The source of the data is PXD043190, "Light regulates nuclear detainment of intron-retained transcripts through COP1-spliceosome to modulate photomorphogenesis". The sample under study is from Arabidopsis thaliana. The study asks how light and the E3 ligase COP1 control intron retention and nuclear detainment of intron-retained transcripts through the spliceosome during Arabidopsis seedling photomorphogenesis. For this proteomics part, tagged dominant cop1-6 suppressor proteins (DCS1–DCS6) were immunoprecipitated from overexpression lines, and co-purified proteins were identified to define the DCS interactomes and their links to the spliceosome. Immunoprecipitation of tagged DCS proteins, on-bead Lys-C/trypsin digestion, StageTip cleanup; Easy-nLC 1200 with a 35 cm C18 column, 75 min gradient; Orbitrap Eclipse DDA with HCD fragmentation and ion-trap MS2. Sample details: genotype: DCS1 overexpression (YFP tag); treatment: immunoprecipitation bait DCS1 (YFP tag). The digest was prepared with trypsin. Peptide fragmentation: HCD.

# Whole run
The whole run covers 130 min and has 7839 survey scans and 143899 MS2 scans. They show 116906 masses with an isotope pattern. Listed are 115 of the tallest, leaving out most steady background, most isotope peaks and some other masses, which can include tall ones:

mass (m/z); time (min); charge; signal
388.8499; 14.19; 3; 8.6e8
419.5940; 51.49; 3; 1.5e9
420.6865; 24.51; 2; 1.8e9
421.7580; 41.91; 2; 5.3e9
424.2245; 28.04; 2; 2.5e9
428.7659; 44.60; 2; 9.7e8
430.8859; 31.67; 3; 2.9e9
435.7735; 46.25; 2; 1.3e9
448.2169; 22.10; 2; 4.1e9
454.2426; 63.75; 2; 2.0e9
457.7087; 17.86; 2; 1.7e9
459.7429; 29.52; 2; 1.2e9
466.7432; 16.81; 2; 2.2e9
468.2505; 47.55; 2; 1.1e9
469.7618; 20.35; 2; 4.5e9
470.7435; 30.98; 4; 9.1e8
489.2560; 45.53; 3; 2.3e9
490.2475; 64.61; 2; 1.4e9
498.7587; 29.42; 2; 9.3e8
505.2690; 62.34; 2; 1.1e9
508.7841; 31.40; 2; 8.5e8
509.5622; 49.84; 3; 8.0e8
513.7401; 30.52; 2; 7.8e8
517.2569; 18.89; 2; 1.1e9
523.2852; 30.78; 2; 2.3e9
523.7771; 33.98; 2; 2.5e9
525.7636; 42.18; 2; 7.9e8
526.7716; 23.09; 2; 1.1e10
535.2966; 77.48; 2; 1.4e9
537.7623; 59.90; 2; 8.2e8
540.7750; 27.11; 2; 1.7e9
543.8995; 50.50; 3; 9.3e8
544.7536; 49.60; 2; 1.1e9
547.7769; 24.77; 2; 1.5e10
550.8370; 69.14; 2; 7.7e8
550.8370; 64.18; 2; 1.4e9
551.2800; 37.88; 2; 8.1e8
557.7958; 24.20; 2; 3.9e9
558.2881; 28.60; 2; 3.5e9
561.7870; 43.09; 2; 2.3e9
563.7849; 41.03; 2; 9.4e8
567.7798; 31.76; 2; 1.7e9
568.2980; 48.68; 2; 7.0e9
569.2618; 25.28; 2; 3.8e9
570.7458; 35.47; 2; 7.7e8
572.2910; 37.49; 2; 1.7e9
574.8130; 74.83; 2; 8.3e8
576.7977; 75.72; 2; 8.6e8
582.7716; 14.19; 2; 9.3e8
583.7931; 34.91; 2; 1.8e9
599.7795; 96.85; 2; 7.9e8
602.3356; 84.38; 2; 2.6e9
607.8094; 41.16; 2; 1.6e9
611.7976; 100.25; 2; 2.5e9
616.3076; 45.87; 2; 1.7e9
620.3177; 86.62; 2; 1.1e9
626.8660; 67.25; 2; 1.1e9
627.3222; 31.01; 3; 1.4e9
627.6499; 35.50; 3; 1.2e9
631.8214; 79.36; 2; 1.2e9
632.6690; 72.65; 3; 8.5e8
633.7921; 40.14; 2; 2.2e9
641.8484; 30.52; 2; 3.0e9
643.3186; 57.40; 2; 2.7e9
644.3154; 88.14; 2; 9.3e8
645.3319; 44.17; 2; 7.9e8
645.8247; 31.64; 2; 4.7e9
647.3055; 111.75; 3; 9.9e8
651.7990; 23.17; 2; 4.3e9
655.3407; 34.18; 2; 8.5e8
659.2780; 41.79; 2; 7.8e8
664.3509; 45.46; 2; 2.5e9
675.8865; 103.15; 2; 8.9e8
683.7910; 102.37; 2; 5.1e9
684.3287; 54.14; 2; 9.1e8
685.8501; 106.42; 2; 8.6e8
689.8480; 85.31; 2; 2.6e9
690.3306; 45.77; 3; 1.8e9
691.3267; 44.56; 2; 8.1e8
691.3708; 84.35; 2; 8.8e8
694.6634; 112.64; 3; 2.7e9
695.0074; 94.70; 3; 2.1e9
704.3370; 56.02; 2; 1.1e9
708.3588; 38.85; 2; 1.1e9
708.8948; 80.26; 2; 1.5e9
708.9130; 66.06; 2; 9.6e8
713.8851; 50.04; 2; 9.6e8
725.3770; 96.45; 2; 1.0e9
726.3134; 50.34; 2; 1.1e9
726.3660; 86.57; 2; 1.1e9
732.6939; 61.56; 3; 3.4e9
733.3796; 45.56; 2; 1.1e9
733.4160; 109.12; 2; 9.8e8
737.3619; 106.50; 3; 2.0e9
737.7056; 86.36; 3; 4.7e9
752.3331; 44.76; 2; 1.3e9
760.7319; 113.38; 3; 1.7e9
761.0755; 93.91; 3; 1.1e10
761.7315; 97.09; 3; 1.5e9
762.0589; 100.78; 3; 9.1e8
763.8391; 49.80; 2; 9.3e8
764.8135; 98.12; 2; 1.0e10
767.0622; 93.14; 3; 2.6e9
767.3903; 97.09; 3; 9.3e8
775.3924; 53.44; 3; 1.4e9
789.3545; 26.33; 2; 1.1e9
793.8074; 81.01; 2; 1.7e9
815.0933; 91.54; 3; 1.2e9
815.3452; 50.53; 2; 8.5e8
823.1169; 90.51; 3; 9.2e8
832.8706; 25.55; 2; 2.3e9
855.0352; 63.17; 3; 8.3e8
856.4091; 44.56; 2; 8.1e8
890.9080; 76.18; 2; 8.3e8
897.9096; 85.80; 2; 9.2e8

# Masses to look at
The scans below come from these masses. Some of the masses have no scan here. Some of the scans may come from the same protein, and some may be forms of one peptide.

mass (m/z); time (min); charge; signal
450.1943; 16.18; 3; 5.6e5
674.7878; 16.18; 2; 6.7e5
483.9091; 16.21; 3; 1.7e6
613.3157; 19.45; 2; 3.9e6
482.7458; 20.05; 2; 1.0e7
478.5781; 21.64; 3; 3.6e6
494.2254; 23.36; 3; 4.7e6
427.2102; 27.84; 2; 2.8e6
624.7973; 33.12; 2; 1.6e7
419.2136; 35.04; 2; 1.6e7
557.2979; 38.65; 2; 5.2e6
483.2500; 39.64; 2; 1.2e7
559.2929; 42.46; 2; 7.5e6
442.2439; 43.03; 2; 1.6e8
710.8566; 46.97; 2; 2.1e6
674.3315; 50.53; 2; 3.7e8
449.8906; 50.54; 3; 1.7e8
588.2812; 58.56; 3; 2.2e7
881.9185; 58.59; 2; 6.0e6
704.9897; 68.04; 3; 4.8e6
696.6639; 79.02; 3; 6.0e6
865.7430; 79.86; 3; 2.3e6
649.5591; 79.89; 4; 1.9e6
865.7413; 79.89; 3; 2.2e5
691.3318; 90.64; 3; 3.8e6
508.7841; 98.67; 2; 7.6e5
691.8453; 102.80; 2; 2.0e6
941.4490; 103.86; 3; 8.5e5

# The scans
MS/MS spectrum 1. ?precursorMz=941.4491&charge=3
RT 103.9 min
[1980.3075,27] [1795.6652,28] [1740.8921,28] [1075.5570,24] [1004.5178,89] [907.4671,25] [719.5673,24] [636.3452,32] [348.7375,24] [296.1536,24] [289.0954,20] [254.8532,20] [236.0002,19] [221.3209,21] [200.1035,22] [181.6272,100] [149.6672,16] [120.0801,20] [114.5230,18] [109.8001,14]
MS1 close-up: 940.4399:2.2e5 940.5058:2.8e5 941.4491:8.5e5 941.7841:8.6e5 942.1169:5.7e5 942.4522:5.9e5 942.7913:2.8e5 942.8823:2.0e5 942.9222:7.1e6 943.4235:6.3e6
Identified fragments: {"636.35": "y5", "907.47": "y8", "1004.52": "y9", "1075.56": "y10", "200.10": "b2", "120.08": "imm(F)"}
Plausible peptides:
#1 AQAQVLEPNGFSFDGADAPGVDYALNR | 60%

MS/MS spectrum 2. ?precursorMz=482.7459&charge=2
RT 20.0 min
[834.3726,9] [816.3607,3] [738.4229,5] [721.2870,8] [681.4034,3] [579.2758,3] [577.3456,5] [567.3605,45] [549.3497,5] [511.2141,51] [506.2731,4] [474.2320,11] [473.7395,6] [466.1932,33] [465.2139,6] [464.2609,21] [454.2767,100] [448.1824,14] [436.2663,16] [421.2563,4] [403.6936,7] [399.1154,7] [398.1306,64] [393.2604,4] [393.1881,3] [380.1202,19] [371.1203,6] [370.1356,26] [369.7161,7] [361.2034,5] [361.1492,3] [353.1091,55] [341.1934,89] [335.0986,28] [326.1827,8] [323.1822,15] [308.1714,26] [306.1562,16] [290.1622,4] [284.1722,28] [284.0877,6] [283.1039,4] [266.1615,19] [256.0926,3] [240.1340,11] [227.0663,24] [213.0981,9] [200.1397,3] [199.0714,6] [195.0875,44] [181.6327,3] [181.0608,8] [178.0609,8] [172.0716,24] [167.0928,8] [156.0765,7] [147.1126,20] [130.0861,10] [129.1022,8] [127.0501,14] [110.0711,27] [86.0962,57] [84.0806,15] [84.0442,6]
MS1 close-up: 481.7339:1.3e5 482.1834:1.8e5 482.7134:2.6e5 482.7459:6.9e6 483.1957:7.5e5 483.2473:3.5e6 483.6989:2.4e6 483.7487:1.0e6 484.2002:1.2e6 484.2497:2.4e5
Identified fragments: {"147.11": "y1", "284.17": "y2", "341.19": "y3", "454.28": "y4", "567.36": "y5", "681.40": "y6", "738.42": "y7", "369.72": "y7++", "227.07": "b2", "284.09": "b3", "398.13": "b4", "511.21": "b5", "129.10": "y1-H2O", "130.09": "y1-NH3", "266.16": "y2-H2O", "323.18": "y3-H2O", "436.27": "y4-H2O", "361.20": "y7-NH3++", "380.12": "b4-H2O", "199.07": "a2", "256.09": "a3", "370.14": "a4", "473.74": "p-H2O++", "474.23": "p-NH3++", "167.09": "int(GH-CO)", "172.07": "int(GN)", "195.09": "int(GH)", "308.17": "int(LGH)", "421.26": "int(ILGH)", "84.04": "imm(E-H2O)", "84.08": "imm(K-NH3)", "86.10": "imm(L/I)", "110.07": "imm(H)"}
Plausible peptides:
#1 ED(-h2o)GNILGHK | 55%
#2 E(-h2o)DGNILGHK | 35%
These differ only in where the modification sits.

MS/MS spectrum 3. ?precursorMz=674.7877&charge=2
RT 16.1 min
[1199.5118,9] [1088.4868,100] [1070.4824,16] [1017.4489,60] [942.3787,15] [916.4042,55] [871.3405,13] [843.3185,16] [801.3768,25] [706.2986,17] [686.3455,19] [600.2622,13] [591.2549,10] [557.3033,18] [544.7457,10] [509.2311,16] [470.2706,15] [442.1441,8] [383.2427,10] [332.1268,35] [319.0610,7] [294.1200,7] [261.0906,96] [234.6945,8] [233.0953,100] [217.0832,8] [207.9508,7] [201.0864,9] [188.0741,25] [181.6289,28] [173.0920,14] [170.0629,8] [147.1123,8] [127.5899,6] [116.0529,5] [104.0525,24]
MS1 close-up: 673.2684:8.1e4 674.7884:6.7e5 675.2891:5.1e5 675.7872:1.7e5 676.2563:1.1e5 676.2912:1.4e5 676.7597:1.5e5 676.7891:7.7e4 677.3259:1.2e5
Identified fragments: {"147.11": "y1", "383.24": "y3", "470.27": "y4", "557.30": "y5", "686.35": "y6", "801.38": "y7", "916.40": "y8", "1017.45": "y9", "509.23": "y9++", "1088.49": "y10", "544.75": "y10++", "261.09": "b2", "332.13": "b3", "1070.48": "y10-H2O", "1199.51": "y11-H2O", "600.26": "y11-H2O++", "233.10": "a2", "173.09": "int(AT)", "201.09": "int(EA)", "217.08": "int(TD)", "104.05": "imm(M)"}
Plausible peptides:
#1 MEATDDESSHVK | 99%

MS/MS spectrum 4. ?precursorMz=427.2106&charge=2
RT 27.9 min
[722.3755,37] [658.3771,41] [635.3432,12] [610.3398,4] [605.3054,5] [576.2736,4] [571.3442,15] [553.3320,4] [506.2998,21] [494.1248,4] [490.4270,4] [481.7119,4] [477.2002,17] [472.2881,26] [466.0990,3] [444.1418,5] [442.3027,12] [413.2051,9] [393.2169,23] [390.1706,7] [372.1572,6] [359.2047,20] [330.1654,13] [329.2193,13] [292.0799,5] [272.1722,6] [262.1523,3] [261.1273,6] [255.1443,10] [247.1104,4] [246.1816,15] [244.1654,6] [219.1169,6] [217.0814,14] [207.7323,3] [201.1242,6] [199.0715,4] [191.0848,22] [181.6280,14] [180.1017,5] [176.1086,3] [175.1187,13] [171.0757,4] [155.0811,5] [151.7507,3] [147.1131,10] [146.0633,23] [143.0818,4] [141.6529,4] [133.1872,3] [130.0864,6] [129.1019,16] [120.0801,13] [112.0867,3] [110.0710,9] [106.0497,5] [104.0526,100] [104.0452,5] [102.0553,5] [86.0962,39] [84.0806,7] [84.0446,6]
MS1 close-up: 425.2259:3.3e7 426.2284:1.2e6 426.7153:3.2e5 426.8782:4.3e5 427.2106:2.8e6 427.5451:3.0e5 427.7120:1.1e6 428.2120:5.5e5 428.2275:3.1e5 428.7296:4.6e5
Identified fragments: {"147.11": "y1", "246.18": "y2", "393.22": "y3", "506.30": "y4", "635.34": "y5", "722.38": "y6", "129.10": "y1-H2O", "130.09": "y1-NH3", "329.22": "y3-CH4SO", "442.30": "y4-CH4SO", "571.34": "y5-CH4SO", "658.38": "y6-CH4SO", "191.08": "a2", "330.17": "int(SEI)", "372.16": "int(EIM(ox)-H2O)", "390.17": "int(EIM(ox))", "477.20": "int(SEIM(ox))", "84.04": "imm(E-H2O)", "84.08": "imm(K-NH3)", "86.10": "imm(L/I)", "102.06": "imm(E)", "104.05": "imm(M)"}
Plausible peptides:
#1 MSEIM(ox)VK | 99%

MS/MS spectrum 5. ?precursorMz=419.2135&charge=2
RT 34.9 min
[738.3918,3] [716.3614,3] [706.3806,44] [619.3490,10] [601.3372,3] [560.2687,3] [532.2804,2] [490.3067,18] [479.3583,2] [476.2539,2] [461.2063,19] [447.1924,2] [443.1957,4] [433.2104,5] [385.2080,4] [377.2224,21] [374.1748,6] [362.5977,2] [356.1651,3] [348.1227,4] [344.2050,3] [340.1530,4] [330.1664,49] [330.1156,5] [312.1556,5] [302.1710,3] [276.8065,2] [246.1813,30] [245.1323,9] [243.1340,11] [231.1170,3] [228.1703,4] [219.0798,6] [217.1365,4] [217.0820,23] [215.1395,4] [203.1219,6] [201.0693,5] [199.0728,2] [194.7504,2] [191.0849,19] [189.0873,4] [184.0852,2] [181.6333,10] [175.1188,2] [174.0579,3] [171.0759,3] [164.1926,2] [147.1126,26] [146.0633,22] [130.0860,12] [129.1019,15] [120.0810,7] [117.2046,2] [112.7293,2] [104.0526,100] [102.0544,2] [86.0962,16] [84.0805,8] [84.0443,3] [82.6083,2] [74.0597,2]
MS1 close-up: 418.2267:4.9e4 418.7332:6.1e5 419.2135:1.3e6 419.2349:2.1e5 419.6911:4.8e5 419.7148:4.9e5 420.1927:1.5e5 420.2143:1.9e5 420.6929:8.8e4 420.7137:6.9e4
Compared with scan 4, the neutral mass is about 15.99 Da lighter. Shared peaks include that scan's y1 and y2. Shifted by that mass: that scan's y3 to 377.22, y4 to 490.31, y5 to 619.35, y6 to 706.38.
Identified fragments: {"147.11": "y1", "246.18": "y2", "377.22": "y3", "490.31": "y4", "619.35": "y5", "706.38": "y6", "219.08": "b2", "348.12": "b3", "461.21": "b4", "129.10": "y1-H2O", "130.09": "y1-NH3", "228.17": "y2-H2O", "601.34": "y5-H2O", "201.07": "b2-H2O", "330.12": "b3-H2O", "443.20": "b4-H2O", "191.08": "a2", "433.21": "a4", "189.09": "int(SE-CO)", "199.07": "int(SE-H2O)", "203.12": "int(MV-CO)", "215.14": "int(EI-CO)", "217.08": "int(SE)", "217.14": "int(IM-CO)", "231.12": "int(MV)", "243.13": "int(EI)", "245.13": "int(IM)", "312.16": "int(SEI-H2O)", "330.17": "int(SEI)", "356.17": "int(EIM-H2O)", "374.17": "int(EIM)", "84.04": "imm(E-H2O)", "84.08": "imm(K-NH3)", "86.10": "imm(L/I)", "102.05": "imm(E)", "104.05": "imm(M)"}
Plausible peptides:
#1 MSEIMVK | 99%

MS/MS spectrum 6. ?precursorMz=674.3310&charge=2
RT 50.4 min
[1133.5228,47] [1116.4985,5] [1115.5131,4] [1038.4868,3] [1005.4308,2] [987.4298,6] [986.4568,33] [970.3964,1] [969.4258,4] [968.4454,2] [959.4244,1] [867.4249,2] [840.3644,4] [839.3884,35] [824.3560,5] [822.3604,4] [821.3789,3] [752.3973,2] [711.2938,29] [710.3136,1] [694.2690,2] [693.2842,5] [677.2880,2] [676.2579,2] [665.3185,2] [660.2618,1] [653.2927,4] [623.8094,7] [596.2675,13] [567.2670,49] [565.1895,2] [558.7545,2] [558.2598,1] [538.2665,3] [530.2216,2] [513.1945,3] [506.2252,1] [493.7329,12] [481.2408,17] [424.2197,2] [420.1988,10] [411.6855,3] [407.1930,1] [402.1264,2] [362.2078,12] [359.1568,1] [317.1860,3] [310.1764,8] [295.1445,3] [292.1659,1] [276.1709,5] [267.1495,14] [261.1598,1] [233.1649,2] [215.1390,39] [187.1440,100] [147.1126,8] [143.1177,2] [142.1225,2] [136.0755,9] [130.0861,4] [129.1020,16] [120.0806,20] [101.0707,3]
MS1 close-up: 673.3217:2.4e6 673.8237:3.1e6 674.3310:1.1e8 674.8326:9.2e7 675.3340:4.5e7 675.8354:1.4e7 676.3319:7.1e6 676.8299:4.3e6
Identified fragments: {"147.11": "y1", "310.18": "y2", "424.22": "y3", "481.24": "y4", "596.27": "y5", "711.29": "y6", "839.39": "y7", "420.20": "y7++", "986.46": "y8", "493.73": "y8++", "1133.52": "y9", "567.27": "y9++", "623.81": "y10++", "215.14": "b2", "362.21": "b3", "752.40": "b6", "867.42": "b7", "1038.49": "b9", "129.10": "y1-H2O", "130.09": "y1-NH3", "292.17": "y2-H2O", "407.19": "y3-NH3", "693.28": "y6-H2O", "694.27": "y6-NH3", "821.38": "y7-H2O", "822.36": "y7-NH3", "411.69": "y7-NH3++", "968.45": "y8-H2O", "969.43": "y8-NH3", "1115.51": "y9-H2O", "1116.50": "y9-NH3", "558.26": "y9-H2O++", "558.75": "y9-NH3++", "187.14": "a2", "233.16": "int(IF-CO)", "261.16": "int(IF)", "267.15": "int(FF-CO)", "276.17": "int(FK)", "295.14": "int(FF)", "359.16": "int(KDD)", "402.13": "int(DDGN)", "506.23": "int(FKDD)", "538.27": "int(FFKD)", "120.08": "imm(F)", "136.08": "imm(Y)"}
Plausible peptides:
#1 TIFFKDDGNYK | 99%

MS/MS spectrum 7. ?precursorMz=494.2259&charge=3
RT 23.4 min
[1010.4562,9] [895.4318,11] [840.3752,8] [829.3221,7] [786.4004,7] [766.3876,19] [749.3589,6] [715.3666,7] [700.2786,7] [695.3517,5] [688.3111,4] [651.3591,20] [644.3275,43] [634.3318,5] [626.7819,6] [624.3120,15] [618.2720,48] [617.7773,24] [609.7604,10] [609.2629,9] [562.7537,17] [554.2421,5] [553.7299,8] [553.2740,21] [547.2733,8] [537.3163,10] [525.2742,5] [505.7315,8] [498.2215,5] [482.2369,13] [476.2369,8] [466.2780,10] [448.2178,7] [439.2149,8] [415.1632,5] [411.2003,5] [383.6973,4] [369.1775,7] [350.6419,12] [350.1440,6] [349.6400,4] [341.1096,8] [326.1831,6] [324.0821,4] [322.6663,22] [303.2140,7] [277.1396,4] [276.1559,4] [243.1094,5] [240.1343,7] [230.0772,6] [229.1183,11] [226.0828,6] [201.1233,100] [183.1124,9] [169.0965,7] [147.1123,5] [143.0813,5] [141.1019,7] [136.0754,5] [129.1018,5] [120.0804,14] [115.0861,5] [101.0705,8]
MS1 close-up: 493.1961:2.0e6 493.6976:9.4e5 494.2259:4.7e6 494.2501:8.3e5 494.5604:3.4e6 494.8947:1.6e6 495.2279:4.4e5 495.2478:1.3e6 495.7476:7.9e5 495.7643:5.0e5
Identified fragments: {"147.11": "y1", "303.21": "y2", "466.28": "y3", "537.32": "y4", "651.36": "y5", "326.18": "y5++", "766.39": "y6", "383.70": "y6++", "895.43": "y7", "448.22": "y7++", "1010.46": "y8", "505.73": "y8++", "562.75": "y9++", "626.78": "y10++", "229.12": "b2", "129.10": "y1-H2O", "634.33": "y5-NH3", "749.36": "y6-NH3", "439.21": "y7-H2O++", "554.24": "y9-NH3++", "617.78": "y10-H2O++", "618.27": "y10-NH3++", "201.12": "a2", "230.08": "int(ND)", "243.11": "int(QN)", "101.07": "imm(Q)", "136.08": "imm(Y)"}
Plausible peptides:
#1 DLQNDEDNAYRK | 99%

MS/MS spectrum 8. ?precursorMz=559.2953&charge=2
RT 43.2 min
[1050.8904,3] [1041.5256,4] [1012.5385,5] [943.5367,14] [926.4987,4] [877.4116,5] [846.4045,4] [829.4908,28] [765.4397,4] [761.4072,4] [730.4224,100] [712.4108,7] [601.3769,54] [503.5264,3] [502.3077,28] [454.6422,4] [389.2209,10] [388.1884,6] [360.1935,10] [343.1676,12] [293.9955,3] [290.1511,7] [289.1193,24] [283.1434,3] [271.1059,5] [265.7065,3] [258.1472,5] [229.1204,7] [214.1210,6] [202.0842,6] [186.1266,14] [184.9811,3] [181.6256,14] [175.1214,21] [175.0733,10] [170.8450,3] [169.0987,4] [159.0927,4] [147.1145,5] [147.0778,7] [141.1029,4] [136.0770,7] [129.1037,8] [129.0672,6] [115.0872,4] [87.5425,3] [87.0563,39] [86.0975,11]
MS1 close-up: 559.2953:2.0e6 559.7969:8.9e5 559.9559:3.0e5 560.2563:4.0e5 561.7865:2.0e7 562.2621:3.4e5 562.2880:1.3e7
Identified fragments: {"175.12": "y1", "290.15": "y2", "389.22": "y3", "502.31": "y4", "601.38": "y5", "730.42": "y6", "829.49": "y7", "943.54": "y8", "175.07": "b2", "289.12": "b3", "388.19": "b4", "712.41": "y6-H2O", "271.11": "b3-H2O", "147.08": "a2", "360.19": "a4", "186.13": "int(NV-CO)", "202.08": "int(SN)", "214.12": "int(NV)", "229.12": "int(VE)", "343.17": "int(NVE)", "86.10": "imm(L/I)", "87.06": "imm(N)"}
Plausible peptides:
#1 SSNVEVIVDR | 99%

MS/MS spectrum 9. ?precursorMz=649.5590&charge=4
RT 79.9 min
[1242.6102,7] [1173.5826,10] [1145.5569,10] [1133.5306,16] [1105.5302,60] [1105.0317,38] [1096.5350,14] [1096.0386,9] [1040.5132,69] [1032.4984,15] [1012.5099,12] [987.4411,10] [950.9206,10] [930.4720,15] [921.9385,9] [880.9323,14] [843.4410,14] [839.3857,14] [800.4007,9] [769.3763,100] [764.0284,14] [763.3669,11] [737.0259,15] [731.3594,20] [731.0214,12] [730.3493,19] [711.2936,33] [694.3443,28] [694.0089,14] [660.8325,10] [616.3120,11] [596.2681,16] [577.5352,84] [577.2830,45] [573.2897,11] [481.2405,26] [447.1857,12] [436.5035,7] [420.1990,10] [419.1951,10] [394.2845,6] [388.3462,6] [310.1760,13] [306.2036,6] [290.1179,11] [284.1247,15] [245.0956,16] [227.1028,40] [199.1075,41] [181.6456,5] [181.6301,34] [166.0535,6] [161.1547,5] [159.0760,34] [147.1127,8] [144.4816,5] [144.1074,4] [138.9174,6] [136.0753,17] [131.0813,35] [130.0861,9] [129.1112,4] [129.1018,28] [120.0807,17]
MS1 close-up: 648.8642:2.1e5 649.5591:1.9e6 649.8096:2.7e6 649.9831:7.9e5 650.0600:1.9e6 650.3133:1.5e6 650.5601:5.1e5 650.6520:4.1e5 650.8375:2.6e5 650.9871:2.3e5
Compared with scan 6, this peptide measures about 1247.56 Da heavier. The peaks in common include that scan's y1, y2, y4, y5, y6, y7, y7++ and y9.
Identified fragments: {"147.11": "y1", "310.18": "y2", "481.24": "y4", "596.27": "y5", "711.29": "y6", "839.39": "y7", "420.20": "y7++", "1133.53": "y9", "880.93": "y14++", "930.47": "y15++", "1040.51": "y17++", "694.01": "y17+++", "1105.03": "y18++", "737.03": "y18+++", "769.38": "y19+++", "577.28": "y19++++", "159.08": "b2", "290.12": "b3", "129.10": "y1-H2O", "130.09": "y1-NH3", "1096.04": "y18-H2O++", "131.08": "a2", "199.11": "int(PE-CO)", "227.10": "int(PE)", "284.12": "int(PEG)", "447.19": "int(PEGY)", "120.08": "imm(F)", "136.08": "imm(Y)", "577.54": "y19++++ isotope", "694.34": "y17+++ isotope", "1096.54": "y18-H2O++ isotope", "1105.53": "y18++ isotope"}
Plausible peptides:
#1 SAMPEGYVQERTIFFKDDGNYK | 99%

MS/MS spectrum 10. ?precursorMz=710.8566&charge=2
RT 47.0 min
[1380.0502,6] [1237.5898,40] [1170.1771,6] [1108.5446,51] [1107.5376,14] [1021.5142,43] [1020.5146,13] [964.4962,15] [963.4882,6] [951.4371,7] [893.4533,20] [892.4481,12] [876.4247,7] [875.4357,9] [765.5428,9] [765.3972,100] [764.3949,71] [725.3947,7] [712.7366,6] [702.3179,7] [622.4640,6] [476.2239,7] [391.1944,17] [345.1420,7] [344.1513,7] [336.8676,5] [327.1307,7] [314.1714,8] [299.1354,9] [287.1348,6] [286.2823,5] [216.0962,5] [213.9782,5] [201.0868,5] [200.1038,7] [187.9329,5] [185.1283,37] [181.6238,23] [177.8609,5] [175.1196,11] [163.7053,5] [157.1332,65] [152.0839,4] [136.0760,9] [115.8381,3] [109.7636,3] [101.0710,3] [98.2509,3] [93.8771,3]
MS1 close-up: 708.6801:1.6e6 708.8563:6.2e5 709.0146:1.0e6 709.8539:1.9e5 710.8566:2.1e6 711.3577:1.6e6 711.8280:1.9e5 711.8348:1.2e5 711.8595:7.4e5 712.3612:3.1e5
Identified fragments: {"175.12": "y1", "391.19": "y3", "764.39": "y6", "892.45": "y7", "963.49": "y8", "1020.51": "y9", "1107.54": "y10", "185.13": "b2", "314.17": "b3", "287.13": "y2-NH3", "875.44": "y7-NH3", "157.13": "a2", "216.10": "int(SGA)", "345.14": "int(ESGA)", "101.07": "imm(Q)", "136.08": "imm(Y)"}
Plausible peptides:
#1 AIESGAQPYISER | 99%

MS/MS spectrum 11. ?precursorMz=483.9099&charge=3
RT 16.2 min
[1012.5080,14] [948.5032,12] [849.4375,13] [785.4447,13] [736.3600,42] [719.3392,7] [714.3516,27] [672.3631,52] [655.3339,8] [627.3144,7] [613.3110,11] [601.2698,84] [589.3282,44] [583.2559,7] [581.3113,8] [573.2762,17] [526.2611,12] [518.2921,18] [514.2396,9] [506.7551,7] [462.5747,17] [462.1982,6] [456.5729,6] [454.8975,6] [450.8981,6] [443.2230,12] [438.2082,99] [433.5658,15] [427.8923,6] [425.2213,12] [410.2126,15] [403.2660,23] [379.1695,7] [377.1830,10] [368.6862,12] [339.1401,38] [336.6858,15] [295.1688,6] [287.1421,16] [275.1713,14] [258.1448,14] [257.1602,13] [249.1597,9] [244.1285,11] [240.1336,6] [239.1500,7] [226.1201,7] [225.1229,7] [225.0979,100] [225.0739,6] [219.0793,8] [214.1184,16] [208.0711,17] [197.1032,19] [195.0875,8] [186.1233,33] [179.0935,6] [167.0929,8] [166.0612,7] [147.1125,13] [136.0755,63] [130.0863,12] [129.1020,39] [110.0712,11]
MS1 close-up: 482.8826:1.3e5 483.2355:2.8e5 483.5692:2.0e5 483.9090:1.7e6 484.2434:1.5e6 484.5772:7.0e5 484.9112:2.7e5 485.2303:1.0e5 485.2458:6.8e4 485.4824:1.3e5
Identified fragments: {"147.11": "y1", "275.17": "y2", "403.27": "y3", "518.29": "y4", "589.33": "y5", "295.17": "y5++", "736.36": "y6", "368.69": "y6++", "849.44": "y7", "425.22": "y7++", "1012.51": "y8", "506.76": "y8++", "613.31": "y10++", "454.90": "y11+++", "225.10": "b2", "339.14": "b3", "438.21": "b4", "601.27": "b5", "714.35": "b6", "129.10": "y1-H2O", "130.09": "y1-NH3", "257.16": "y2-H2O", "258.14": "y2-NH3", "672.36": "y6-CH4SO", "719.34": "y6-NH3", "336.69": "y6-CH4SO++", "785.44": "y7-CH4SO", "581.31": "y10-CH4SO++", "583.26": "b5-H2O", "197.10": "a2", "410.21": "a4", "573.28": "a5", "462.57": "p-CH4SO+++", "186.12": "int(NV-CO)", "214.12": "int(NV)", "219.08": "int(M(ox)A)", "244.13": "int(DK)", "377.18": "int(NVY)", "443.22": "int(ADKQ)", "462.20": "int(M(ox)ADK)", "514.24": "int(HNVY)", "110.07": "imm(H)", "136.08": "imm(Y)"}
Plausible peptides:
#1 SHNVYIM(ox)ADKQK | 99%

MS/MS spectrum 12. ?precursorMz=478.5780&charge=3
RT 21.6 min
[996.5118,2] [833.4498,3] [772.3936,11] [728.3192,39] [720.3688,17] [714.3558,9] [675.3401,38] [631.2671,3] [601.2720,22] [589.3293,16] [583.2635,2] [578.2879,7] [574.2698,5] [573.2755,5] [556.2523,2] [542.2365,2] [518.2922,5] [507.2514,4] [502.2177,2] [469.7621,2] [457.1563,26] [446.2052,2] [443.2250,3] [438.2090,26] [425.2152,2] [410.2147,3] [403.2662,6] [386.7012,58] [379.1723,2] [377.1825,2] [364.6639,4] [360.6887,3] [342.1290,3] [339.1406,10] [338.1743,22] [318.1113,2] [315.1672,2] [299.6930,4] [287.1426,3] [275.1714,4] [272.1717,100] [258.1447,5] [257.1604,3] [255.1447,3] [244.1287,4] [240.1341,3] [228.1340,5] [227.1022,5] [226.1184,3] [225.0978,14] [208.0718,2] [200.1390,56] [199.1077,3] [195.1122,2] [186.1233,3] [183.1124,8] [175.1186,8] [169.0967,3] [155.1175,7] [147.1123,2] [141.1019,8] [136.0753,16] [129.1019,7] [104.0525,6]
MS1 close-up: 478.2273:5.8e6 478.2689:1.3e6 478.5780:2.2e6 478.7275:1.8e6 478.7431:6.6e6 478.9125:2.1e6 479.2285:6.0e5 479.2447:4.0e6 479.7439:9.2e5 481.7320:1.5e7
Against scan 11, the neutral mass is about 16.00 Da lighter. Recurring here: scan 11's b4, b5, b6, y1, y2, y3, y4 and y5. Moved by the same mass, divided by the ion's charge: scan 11's y6 to 720.37, y6++ to 360.69, y7 to 833.45, y8 to 996.51.
Identified fragments: {"147.11": "y1", "275.17": "y2", "403.27": "y3", "518.29": "y4", "589.33": "y5", "720.37": "y6", "360.69": "y6++", "833.45": "y7", "996.51": "y8", "225.10": "b2", "339.14": "b3", "438.21": "b4", "601.27": "b5", "714.36": "b6", "129.10": "y1-H2O", "257.16": "y2-H2O", "258.14": "y2-NH3", "583.26": "b5-H2O", "410.21": "a4", "573.28": "a5", "315.17": "int(ADK)", "318.11": "int(MAD)", "377.18": "int(NVY)", "443.23": "int(ADKQ)", "446.21": "int(MADK)", "104.05": "imm(M)", "136.08": "imm(Y)"}
Plausible peptides:
#1 SHNVYIMADKQK | 99%

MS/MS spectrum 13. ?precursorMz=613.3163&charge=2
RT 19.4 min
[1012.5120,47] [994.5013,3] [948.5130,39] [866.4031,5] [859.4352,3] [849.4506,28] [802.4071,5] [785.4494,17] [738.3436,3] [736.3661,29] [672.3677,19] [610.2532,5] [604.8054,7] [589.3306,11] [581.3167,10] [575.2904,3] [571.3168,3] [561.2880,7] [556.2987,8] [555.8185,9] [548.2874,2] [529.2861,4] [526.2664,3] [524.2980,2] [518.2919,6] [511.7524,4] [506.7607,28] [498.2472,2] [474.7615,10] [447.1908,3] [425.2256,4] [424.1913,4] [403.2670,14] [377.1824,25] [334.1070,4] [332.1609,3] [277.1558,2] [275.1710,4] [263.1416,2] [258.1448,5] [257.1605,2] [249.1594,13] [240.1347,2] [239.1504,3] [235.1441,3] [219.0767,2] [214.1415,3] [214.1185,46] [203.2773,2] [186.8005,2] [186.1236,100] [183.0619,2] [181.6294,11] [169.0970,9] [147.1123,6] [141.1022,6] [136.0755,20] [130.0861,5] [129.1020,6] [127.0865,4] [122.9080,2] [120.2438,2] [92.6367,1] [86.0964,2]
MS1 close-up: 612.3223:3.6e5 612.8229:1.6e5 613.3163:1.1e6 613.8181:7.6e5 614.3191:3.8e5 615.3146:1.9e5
Against scan 11, the neutral mass is about 224.09 Da lighter. Shared peaks include scan 11's y3, y4, y5, y6, y7, y7++, y8 and y8++. Moved by the same mass: scan 11's b4 to 214.12 (b2 here), b5 to 377.18 (b3 here).
Identified fragments: {"147.11": "y1", "275.17": "y2", "403.27": "y3", "518.29": "y4", "589.33": "y5", "736.37": "y6", "849.45": "y7", "425.23": "y7++", "1012.51": "y8", "506.76": "y8++", "556.30": "y9++", "214.12": "b2", "377.18": "b3", "129.10": "y1-H2O", "130.09": "y1-NH3", "257.16": "y2-H2O", "258.14": "y2-NH3", "571.32": "y5-H2O", "672.37": "y6-CH4SO", "785.45": "y7-CH4SO", "948.51": "y8-CH4SO", "994.50": "y8-H2O", "474.76": "y8-CH4SO++", "498.25": "y8-NH3++", "524.30": "y9-CH4SO++", "186.12": "a2", "581.32": "p-CH4SO++", "604.81": "p-NH3++", "235.14": "int(VY-CO)", "249.16": "int(YI-CO)", "263.14": "int(VY)", "277.16": "int(YI)", "334.11": "int(M(ox)AD)", "424.19": "int(YIM(ox))", "447.19": "int(IM(ox)AD)", "86.10": "imm(L/I)", "136.08": "imm(Y)"}
Plausible peptides:
#1 NVYIM(ox)ADKQK | 99%

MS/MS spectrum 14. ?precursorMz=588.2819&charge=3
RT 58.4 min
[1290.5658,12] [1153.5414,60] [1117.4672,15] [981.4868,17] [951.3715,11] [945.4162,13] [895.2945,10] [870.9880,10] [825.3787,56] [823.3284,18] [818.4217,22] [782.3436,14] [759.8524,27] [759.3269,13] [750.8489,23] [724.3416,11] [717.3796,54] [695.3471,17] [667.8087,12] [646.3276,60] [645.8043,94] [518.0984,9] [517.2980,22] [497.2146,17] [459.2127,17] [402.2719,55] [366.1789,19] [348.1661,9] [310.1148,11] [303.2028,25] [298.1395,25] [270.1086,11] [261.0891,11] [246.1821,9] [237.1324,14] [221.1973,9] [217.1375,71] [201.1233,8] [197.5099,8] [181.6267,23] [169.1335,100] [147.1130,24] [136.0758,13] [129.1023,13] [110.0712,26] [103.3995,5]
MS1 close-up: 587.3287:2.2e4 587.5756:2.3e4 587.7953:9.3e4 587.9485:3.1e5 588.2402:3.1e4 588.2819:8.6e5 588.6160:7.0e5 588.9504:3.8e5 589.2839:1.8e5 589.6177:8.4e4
Identified fragments: {"147.11": "y1", "246.18": "y2", "303.20": "y3", "402.27": "y4", "517.30": "y5", "717.38": "y7", "818.42": "y8", "981.49": "y9", "1153.54": "y11", "645.80": "y12++", "695.35": "y13++", "759.85": "y14++", "825.38": "y15++", "782.34": "b7", "945.42": "b8", "759.33": "b14++", "129.10": "y1-H2O", "750.85": "y14-H2O++", "217.14": "a2", "261.09": "int(ME)", "310.11": "int(HGD)", "348.17": "int(EVH-H2O)", "366.18": "int(EVH)", "497.21": "int(MEVH)", "110.07": "imm(H)", "136.08": "imm(Y)"}
Plausible peptides:
#1 LMEVHGDYTAEDVGVK | 99%

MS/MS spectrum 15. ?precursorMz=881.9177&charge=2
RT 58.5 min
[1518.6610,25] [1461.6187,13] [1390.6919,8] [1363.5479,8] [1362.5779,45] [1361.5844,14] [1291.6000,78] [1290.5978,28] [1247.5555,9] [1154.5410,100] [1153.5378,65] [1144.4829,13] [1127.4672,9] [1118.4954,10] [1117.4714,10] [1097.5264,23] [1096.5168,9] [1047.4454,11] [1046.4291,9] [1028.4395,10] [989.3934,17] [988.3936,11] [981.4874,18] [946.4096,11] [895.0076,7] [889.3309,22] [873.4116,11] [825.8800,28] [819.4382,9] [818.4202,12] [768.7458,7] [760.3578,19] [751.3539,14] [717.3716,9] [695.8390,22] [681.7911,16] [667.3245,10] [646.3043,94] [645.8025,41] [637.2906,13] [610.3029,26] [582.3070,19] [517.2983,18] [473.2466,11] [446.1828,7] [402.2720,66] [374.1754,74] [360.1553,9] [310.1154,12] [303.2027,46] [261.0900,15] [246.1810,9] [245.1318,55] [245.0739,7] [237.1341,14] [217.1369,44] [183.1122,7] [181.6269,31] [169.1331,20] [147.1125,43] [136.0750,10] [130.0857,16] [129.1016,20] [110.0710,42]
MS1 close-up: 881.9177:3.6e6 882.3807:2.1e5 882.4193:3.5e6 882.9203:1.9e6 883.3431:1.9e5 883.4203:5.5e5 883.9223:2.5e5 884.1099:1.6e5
The same neutral mass as scan 14, in a different charge state and at about the same time. Recurring here: scan 14's y3, y4, y5, y7, y8, y9, y11 and y12++.
Identified fragments: {"147.11": "y1", "246.18": "y2", "303.20": "y3", "402.27": "y4", "517.30": "y5", "717.37": "y7", "818.42": "y8", "981.49": "y9", "1096.52": "y10", "1153.54": "y11", "1290.60": "y12", "645.80": "y12++", "245.13": "b2", "374.18": "b3", "473.25": "b4", "610.30": "b5", "667.32": "b6", "129.10": "y1-H2O", "130.09": "y1-NH3", "637.29": "y12-NH3++", "217.14": "a2", "582.31": "a5", "873.41": "p-NH3++", "237.13": "int(VH)", "261.09": "int(ME)", "310.12": "int(HGD)", "110.07": "imm(H)", "136.08": "imm(Y)"}
Plausible peptides:
#1 LMEVHGDYTAEDVGVK | 99%

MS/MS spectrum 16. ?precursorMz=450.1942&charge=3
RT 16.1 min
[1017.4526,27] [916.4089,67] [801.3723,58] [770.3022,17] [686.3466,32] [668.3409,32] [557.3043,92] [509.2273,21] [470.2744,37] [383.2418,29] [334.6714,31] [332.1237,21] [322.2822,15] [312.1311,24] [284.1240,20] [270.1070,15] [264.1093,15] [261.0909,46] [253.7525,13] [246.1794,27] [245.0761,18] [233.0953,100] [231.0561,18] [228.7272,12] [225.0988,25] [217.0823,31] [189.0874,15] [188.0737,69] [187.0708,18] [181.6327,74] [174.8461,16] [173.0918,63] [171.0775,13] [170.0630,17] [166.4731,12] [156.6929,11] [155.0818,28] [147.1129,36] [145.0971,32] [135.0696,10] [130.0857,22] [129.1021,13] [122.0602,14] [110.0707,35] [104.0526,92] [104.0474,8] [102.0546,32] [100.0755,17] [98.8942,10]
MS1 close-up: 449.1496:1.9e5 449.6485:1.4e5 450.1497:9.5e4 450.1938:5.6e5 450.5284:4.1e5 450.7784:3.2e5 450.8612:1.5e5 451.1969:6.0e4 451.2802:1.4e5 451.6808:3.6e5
Same neutral mass as scan 3, in a different charge state and at about the same time. Shared peaks include scan 3's y3, y4, y5, y6, y7, y8, y9 and y9++.
Identified fragments: {"147.11": "y1", "246.18": "y2", "383.24": "y3", "470.27": "y4", "557.30": "y5", "686.35": "y6", "801.37": "y7", "916.41": "y8", "1017.45": "y9", "509.23": "y9++", "261.09": "b2", "332.12": "b3", "129.10": "y1-H2O", "130.09": "y1-NH3", "668.34": "y6-H2O", "334.67": "y6-H2O++", "233.10": "a2", "145.10": "int(AT-CO)", "155.08": "int(AT-H2O)", "173.09": "int(AT)", "189.09": "int(TD-CO)", "217.08": "int(TD)", "225.10": "int(SH)", "245.08": "int(DE)", "312.13": "int(SSH)", "102.05": "imm(E)", "104.05": "imm(M)", "110.07": "imm(H)"}
Plausible peptides:
#1 MEATDDESSHVK | 99%

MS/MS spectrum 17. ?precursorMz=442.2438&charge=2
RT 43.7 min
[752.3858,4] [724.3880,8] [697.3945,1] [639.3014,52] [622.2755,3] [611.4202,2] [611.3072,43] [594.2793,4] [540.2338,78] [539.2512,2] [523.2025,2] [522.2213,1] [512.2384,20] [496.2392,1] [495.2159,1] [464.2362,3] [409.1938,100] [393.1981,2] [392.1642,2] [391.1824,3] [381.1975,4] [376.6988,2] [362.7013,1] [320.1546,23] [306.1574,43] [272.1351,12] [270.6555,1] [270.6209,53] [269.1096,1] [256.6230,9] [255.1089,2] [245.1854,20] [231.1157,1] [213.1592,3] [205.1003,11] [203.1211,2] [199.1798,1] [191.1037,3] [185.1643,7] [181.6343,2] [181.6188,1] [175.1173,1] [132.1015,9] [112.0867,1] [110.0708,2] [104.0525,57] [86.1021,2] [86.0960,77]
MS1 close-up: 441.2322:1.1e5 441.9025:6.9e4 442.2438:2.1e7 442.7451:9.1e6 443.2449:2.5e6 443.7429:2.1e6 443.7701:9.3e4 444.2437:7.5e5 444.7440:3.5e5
Identified fragments: {"132.10": "y1", "245.19": "y2", "272.14": "b2", "409.19": "b3", "540.23": "b4", "270.62": "b4++", "639.30": "b5", "320.15": "b5++", "752.39": "b6", "376.70": "b6++", "255.11": "b2-NH3", "391.18": "b3-H2O", "392.16": "b3-NH3", "522.22": "b4-H2O", "523.20": "b4-NH3", "622.28": "b5-NH3", "381.20": "a3", "512.24": "a4", "611.31": "a5", "724.39": "a6", "185.16": "int(VL-CO)", "203.12": "int(MV-CO)", "213.16": "int(VL)", "231.12": "int(MV)", "86.10": "imm(L/I)", "104.05": "imm(M)", "110.07": "imm(H)", "112.09": "imm(R-NH3)"}
Plausible peptides:
#1 RDHMVLL | 95%

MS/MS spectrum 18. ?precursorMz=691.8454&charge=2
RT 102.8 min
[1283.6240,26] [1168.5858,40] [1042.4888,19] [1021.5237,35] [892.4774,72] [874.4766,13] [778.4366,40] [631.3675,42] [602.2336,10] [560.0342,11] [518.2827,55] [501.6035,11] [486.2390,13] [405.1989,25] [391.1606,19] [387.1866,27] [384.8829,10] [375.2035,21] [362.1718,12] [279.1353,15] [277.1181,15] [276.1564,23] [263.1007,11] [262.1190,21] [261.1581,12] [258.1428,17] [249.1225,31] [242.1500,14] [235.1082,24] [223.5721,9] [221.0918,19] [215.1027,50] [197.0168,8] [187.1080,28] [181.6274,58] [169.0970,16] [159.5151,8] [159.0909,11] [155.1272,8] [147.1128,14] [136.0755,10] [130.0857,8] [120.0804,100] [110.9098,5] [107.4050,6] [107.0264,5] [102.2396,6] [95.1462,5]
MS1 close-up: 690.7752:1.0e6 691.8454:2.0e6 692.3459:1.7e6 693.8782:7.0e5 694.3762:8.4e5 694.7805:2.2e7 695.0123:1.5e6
Identified fragments: {"147.11": "y1", "276.16": "y2", "405.20": "y3", "518.28": "y4", "631.37": "y5", "778.44": "y6", "892.48": "y7", "1021.52": "y8", "1168.59": "y9", "1283.62": "y10", "215.10": "b2", "362.17": "b3", "130.09": "y1-NH3", "258.14": "y2-H2O", "387.19": "y3-H2O", "874.48": "y7-H2O", "187.11": "a2", "235.11": "int(DF-CO)", "249.12": "int(FE-CO)", "261.16": "int(FL)", "262.12": "int(NF)", "263.10": "int(DF)", "277.12": "int(FE)", "375.20": "int(NFL)", "391.16": "int(FEN)", "120.08": "imm(F)"}
Plausible peptides:
#1 VDFENFLLEEK | 99%

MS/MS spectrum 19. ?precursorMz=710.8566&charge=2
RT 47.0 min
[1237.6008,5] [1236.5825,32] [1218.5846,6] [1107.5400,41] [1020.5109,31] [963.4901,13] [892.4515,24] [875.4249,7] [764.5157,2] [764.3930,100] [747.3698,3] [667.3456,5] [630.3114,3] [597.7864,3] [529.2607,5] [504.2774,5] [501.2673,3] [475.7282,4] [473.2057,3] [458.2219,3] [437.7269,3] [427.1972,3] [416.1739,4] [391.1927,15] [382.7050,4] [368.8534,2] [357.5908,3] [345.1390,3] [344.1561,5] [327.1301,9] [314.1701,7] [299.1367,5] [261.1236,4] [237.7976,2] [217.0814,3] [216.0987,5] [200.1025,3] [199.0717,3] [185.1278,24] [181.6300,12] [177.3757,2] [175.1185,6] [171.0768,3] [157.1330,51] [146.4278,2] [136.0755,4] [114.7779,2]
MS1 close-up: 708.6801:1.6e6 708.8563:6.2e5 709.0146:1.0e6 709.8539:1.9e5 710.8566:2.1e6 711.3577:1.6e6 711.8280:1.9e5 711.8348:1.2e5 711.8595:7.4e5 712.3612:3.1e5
The same precursor as scan 10 and at about the same time. The peaks in common include that scan's b3, y1, y3, y6, y7, y8, y9 and y10.
Identified fragments: {"175.12": "y1", "391.19": "y3", "504.28": "y4", "667.35": "y5", "764.39": "y6", "892.45": "y7", "963.49": "y8", "1020.51": "y9", "1107.54": "y10", "1236.58": "y11", "185.13": "b2", "314.17": "b3", "458.22": "b5", "529.26": "b6", "747.37": "y6-NH3", "875.42": "y7-NH3", "437.73": "y7-H2O++", "157.13": "a2", "501.27": "a6", "199.07": "int(ES-H2O)", "200.10": "int(AQ)", "216.10": "int(SGA)", "217.08": "int(ES)", "261.12": "int(PY)", "344.16": "int(SGAQ)", "345.14": "int(ESGA)", "136.08": "imm(Y)"}
Plausible peptides:
#1 AIESGAQPYISER | 99%

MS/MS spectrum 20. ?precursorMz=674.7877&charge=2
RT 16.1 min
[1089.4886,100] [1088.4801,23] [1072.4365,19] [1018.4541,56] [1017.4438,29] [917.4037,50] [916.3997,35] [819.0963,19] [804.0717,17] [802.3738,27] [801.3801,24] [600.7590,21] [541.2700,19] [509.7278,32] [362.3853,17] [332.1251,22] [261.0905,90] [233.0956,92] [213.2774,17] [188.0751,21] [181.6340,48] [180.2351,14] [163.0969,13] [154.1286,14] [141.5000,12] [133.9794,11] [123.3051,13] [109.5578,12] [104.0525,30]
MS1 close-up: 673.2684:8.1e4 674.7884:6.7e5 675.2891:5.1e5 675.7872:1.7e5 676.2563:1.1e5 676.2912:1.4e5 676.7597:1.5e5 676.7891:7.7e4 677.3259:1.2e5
Same precursor as scan 3 and at about the same time. The peaks in common include that scan's b2, b3, y7, y8, y9 and y10.
Identified fragments: {"801.38": "y7", "916.40": "y8", "1017.44": "y9", "1088.48": "y10", "261.09": "b2", "332.13": "b3", "600.76": "y11-NH3++", "233.10": "a2", "104.05": "imm(M)"}
Plausible peptides:
#1 MEATDDESSHVK | 90%

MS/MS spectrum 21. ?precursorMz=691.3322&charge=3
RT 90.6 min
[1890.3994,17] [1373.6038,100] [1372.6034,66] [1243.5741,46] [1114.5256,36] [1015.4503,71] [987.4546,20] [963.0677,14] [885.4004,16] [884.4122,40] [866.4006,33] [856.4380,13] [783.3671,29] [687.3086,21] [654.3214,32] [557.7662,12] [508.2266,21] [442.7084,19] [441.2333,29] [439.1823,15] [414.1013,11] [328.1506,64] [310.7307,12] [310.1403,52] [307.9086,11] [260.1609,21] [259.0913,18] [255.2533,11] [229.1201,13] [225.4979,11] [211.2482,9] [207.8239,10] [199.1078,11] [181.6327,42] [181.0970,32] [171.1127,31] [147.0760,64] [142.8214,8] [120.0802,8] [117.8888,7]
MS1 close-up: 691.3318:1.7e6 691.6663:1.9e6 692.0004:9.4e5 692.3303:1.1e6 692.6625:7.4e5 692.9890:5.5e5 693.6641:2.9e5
Identified fragments: {"147.08": "y2", "260.16": "y3", "654.32": "b6", "783.37": "b7", "884.41": "b8", "442.71": "b8++", "1015.45": "b9", "508.23": "b9++", "1114.53": "b10", "557.77": "b10++", "1243.57": "b11", "1372.60": "b12", "866.40": "b8-H2O", "987.45": "a9", "171.11": "int(IG)", "181.10": "int(PT-H2O)", "199.11": "int(PT)", "229.12": "int(VE)", "259.09": "int(EE)", "310.14": "int(EPT-H2O)", "328.15": "int(EPT)", "441.23": "int(PTEI)", "1373.60": "b12 isotope"}
Plausible peptides:
#1 VDRPADETMVEEPTEIIGA | 99%

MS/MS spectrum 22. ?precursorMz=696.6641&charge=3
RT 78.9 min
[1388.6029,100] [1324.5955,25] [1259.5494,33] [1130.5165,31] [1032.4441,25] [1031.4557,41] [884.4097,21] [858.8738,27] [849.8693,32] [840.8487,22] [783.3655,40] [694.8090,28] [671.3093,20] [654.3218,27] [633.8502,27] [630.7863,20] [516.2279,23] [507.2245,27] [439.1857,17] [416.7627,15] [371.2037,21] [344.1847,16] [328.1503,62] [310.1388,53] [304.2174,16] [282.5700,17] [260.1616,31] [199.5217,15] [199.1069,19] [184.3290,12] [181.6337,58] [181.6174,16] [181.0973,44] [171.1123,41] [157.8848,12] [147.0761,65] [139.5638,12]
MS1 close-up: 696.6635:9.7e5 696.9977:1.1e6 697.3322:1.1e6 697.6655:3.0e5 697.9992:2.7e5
Against scan 21, the neutral mass is about 16.00 Da heavier. Shared peaks include that scan's b6, b7, b8, y2 and y3. Shifted by that mass, divided by the ion's charge: scan 21's b9 to 1031.46, b9++ to 516.23, b10 to 1130.52, b11 to 1259.55, b12 to 1388.60.
Identified fragments: {"147.08": "y2", "260.16": "y3", "371.20": "b3", "654.32": "b6", "783.37": "b7", "884.41": "b8", "1031.46": "b9", "516.23": "b9++", "1130.52": "b10", "1259.55": "b11", "1388.60": "b12", "694.81": "b12++", "507.22": "b9-H2O++", "1324.60": "b12-CH4SO", "849.87": "b15-NH3++", "171.11": "int(IG)", "181.10": "int(PT-H2O)", "199.11": "int(PT)", "310.14": "int(EPT-H2O)", "328.15": "int(EPT)", "344.18": "int(TEI)"}
Plausible peptides:
#1 VDRPADETM(ox)VEEPTEIIGA | 99%

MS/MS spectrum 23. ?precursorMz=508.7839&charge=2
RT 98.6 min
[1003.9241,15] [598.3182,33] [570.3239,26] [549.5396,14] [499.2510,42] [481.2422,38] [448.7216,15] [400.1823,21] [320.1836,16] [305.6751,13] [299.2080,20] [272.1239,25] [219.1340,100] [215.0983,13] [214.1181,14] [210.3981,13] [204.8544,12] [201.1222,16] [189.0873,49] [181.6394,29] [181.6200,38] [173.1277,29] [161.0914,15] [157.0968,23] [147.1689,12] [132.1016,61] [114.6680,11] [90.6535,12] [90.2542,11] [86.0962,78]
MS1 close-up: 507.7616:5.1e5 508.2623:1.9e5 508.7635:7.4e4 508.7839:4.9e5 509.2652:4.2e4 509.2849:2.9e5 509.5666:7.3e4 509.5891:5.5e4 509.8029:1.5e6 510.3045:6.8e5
Identified fragments: {"132.10": "y1", "219.13": "y2", "320.18": "y3", "157.10": "b2", "214.12": "b3", "499.25": "b6", "598.32": "b7", "201.12": "y2-H2O", "481.24": "b6-H2O", "570.32": "a7", "161.09": "int(TS-CO)", "189.09": "int(TS)", "272.12": "int(GDV)", "86.10": "imm(L/I)"}
Plausible peptides:
#1 VGGLGDVVTSL | 99%

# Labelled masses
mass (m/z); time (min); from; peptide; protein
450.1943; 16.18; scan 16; MEATDDESSHVK; SS3
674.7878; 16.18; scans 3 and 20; MEATDDESSHVK; SS3
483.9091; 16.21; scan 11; SHNVYIM(ox)ADKQK; GFP
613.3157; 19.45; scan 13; NVYIM(ox)ADKQK; GFP
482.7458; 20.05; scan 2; ED(-h2o)GNILGHK (site uncertain); GFP
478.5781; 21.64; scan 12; SHNVYIMADKQK; GFP
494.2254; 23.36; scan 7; DLQNDEDNAYRK; RPS3AB
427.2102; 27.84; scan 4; MSEIM(ox)VK; RPS3AB
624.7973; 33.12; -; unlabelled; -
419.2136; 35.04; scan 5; MSEIMVK; RPS3AB
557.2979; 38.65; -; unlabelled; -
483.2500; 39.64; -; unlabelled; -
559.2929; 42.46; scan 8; SSNVEVIVDR; At1g31730
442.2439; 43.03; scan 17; RDHMVLL; GFP
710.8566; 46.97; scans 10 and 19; AIESGAQPYISER; At1g31730
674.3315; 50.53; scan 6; TIFFKDDGNYK; GFP
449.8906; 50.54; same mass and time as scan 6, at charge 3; TIFFKDDGNYK; GFP
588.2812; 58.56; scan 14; LMEVHGDYTAEDVGVK; RPS3AB
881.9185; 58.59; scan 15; LMEVHGDYTAEDVGVK; RPS3AB
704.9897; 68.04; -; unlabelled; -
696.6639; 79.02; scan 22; VDRPADETM(ox)VEEPTEIIGA; RPS3AB
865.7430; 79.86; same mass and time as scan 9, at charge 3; SAMPEGYVQERTIFFKDDGNYK; GFP
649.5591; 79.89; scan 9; SAMPEGYVQERTIFFKDDGNYK; GFP
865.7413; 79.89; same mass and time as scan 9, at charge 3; SAMPEGYVQERTIFFKDDGNYK; GFP
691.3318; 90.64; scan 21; VDRPADETMVEEPTEIIGA; RPS3AB
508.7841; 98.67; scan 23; VGGLGDVVTSL; SS3
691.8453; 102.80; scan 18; VDFENFLLEEK; SS3
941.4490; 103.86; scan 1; AQAQVLEPNGFSFDGADAPGVDYALNR (uncertain); SS3, if the peptide is right

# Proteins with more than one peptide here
- Scans 2, 6, 9, 11, 12, 13 and 17: 6 peptides of Green fluorescent protein (GFP, P42212, Aequorea victoria). These scans cover residues 86-107, 132-140, 147-158 and 215-221 of its 238 residues.
- Scans 3, 16, 18, 20 and 23: 3 peptides of Starch synthase 3, chloroplastic/amyloplastic (SS3, F4IAG2). These scans cover residues 244-254, 536-547 and 609-619 of its 1042 residues. Scan 1 may belong here too.
- Scans 4, 5, 7, 14, 15, 21 and 22: 4 peptides of Small ribosomal subunit protein eS1y (RPS3AB, Q42262). These scans cover residues 72-83, 168-174 and 228-262 of its 262 residues.
- Scans 8, 10 and 19: 2 peptides of AP-4 complex subunit epsilon (At1g31730, Q8L7A9). These scans cover residues 392-401 and 629-641 of its 938 residues.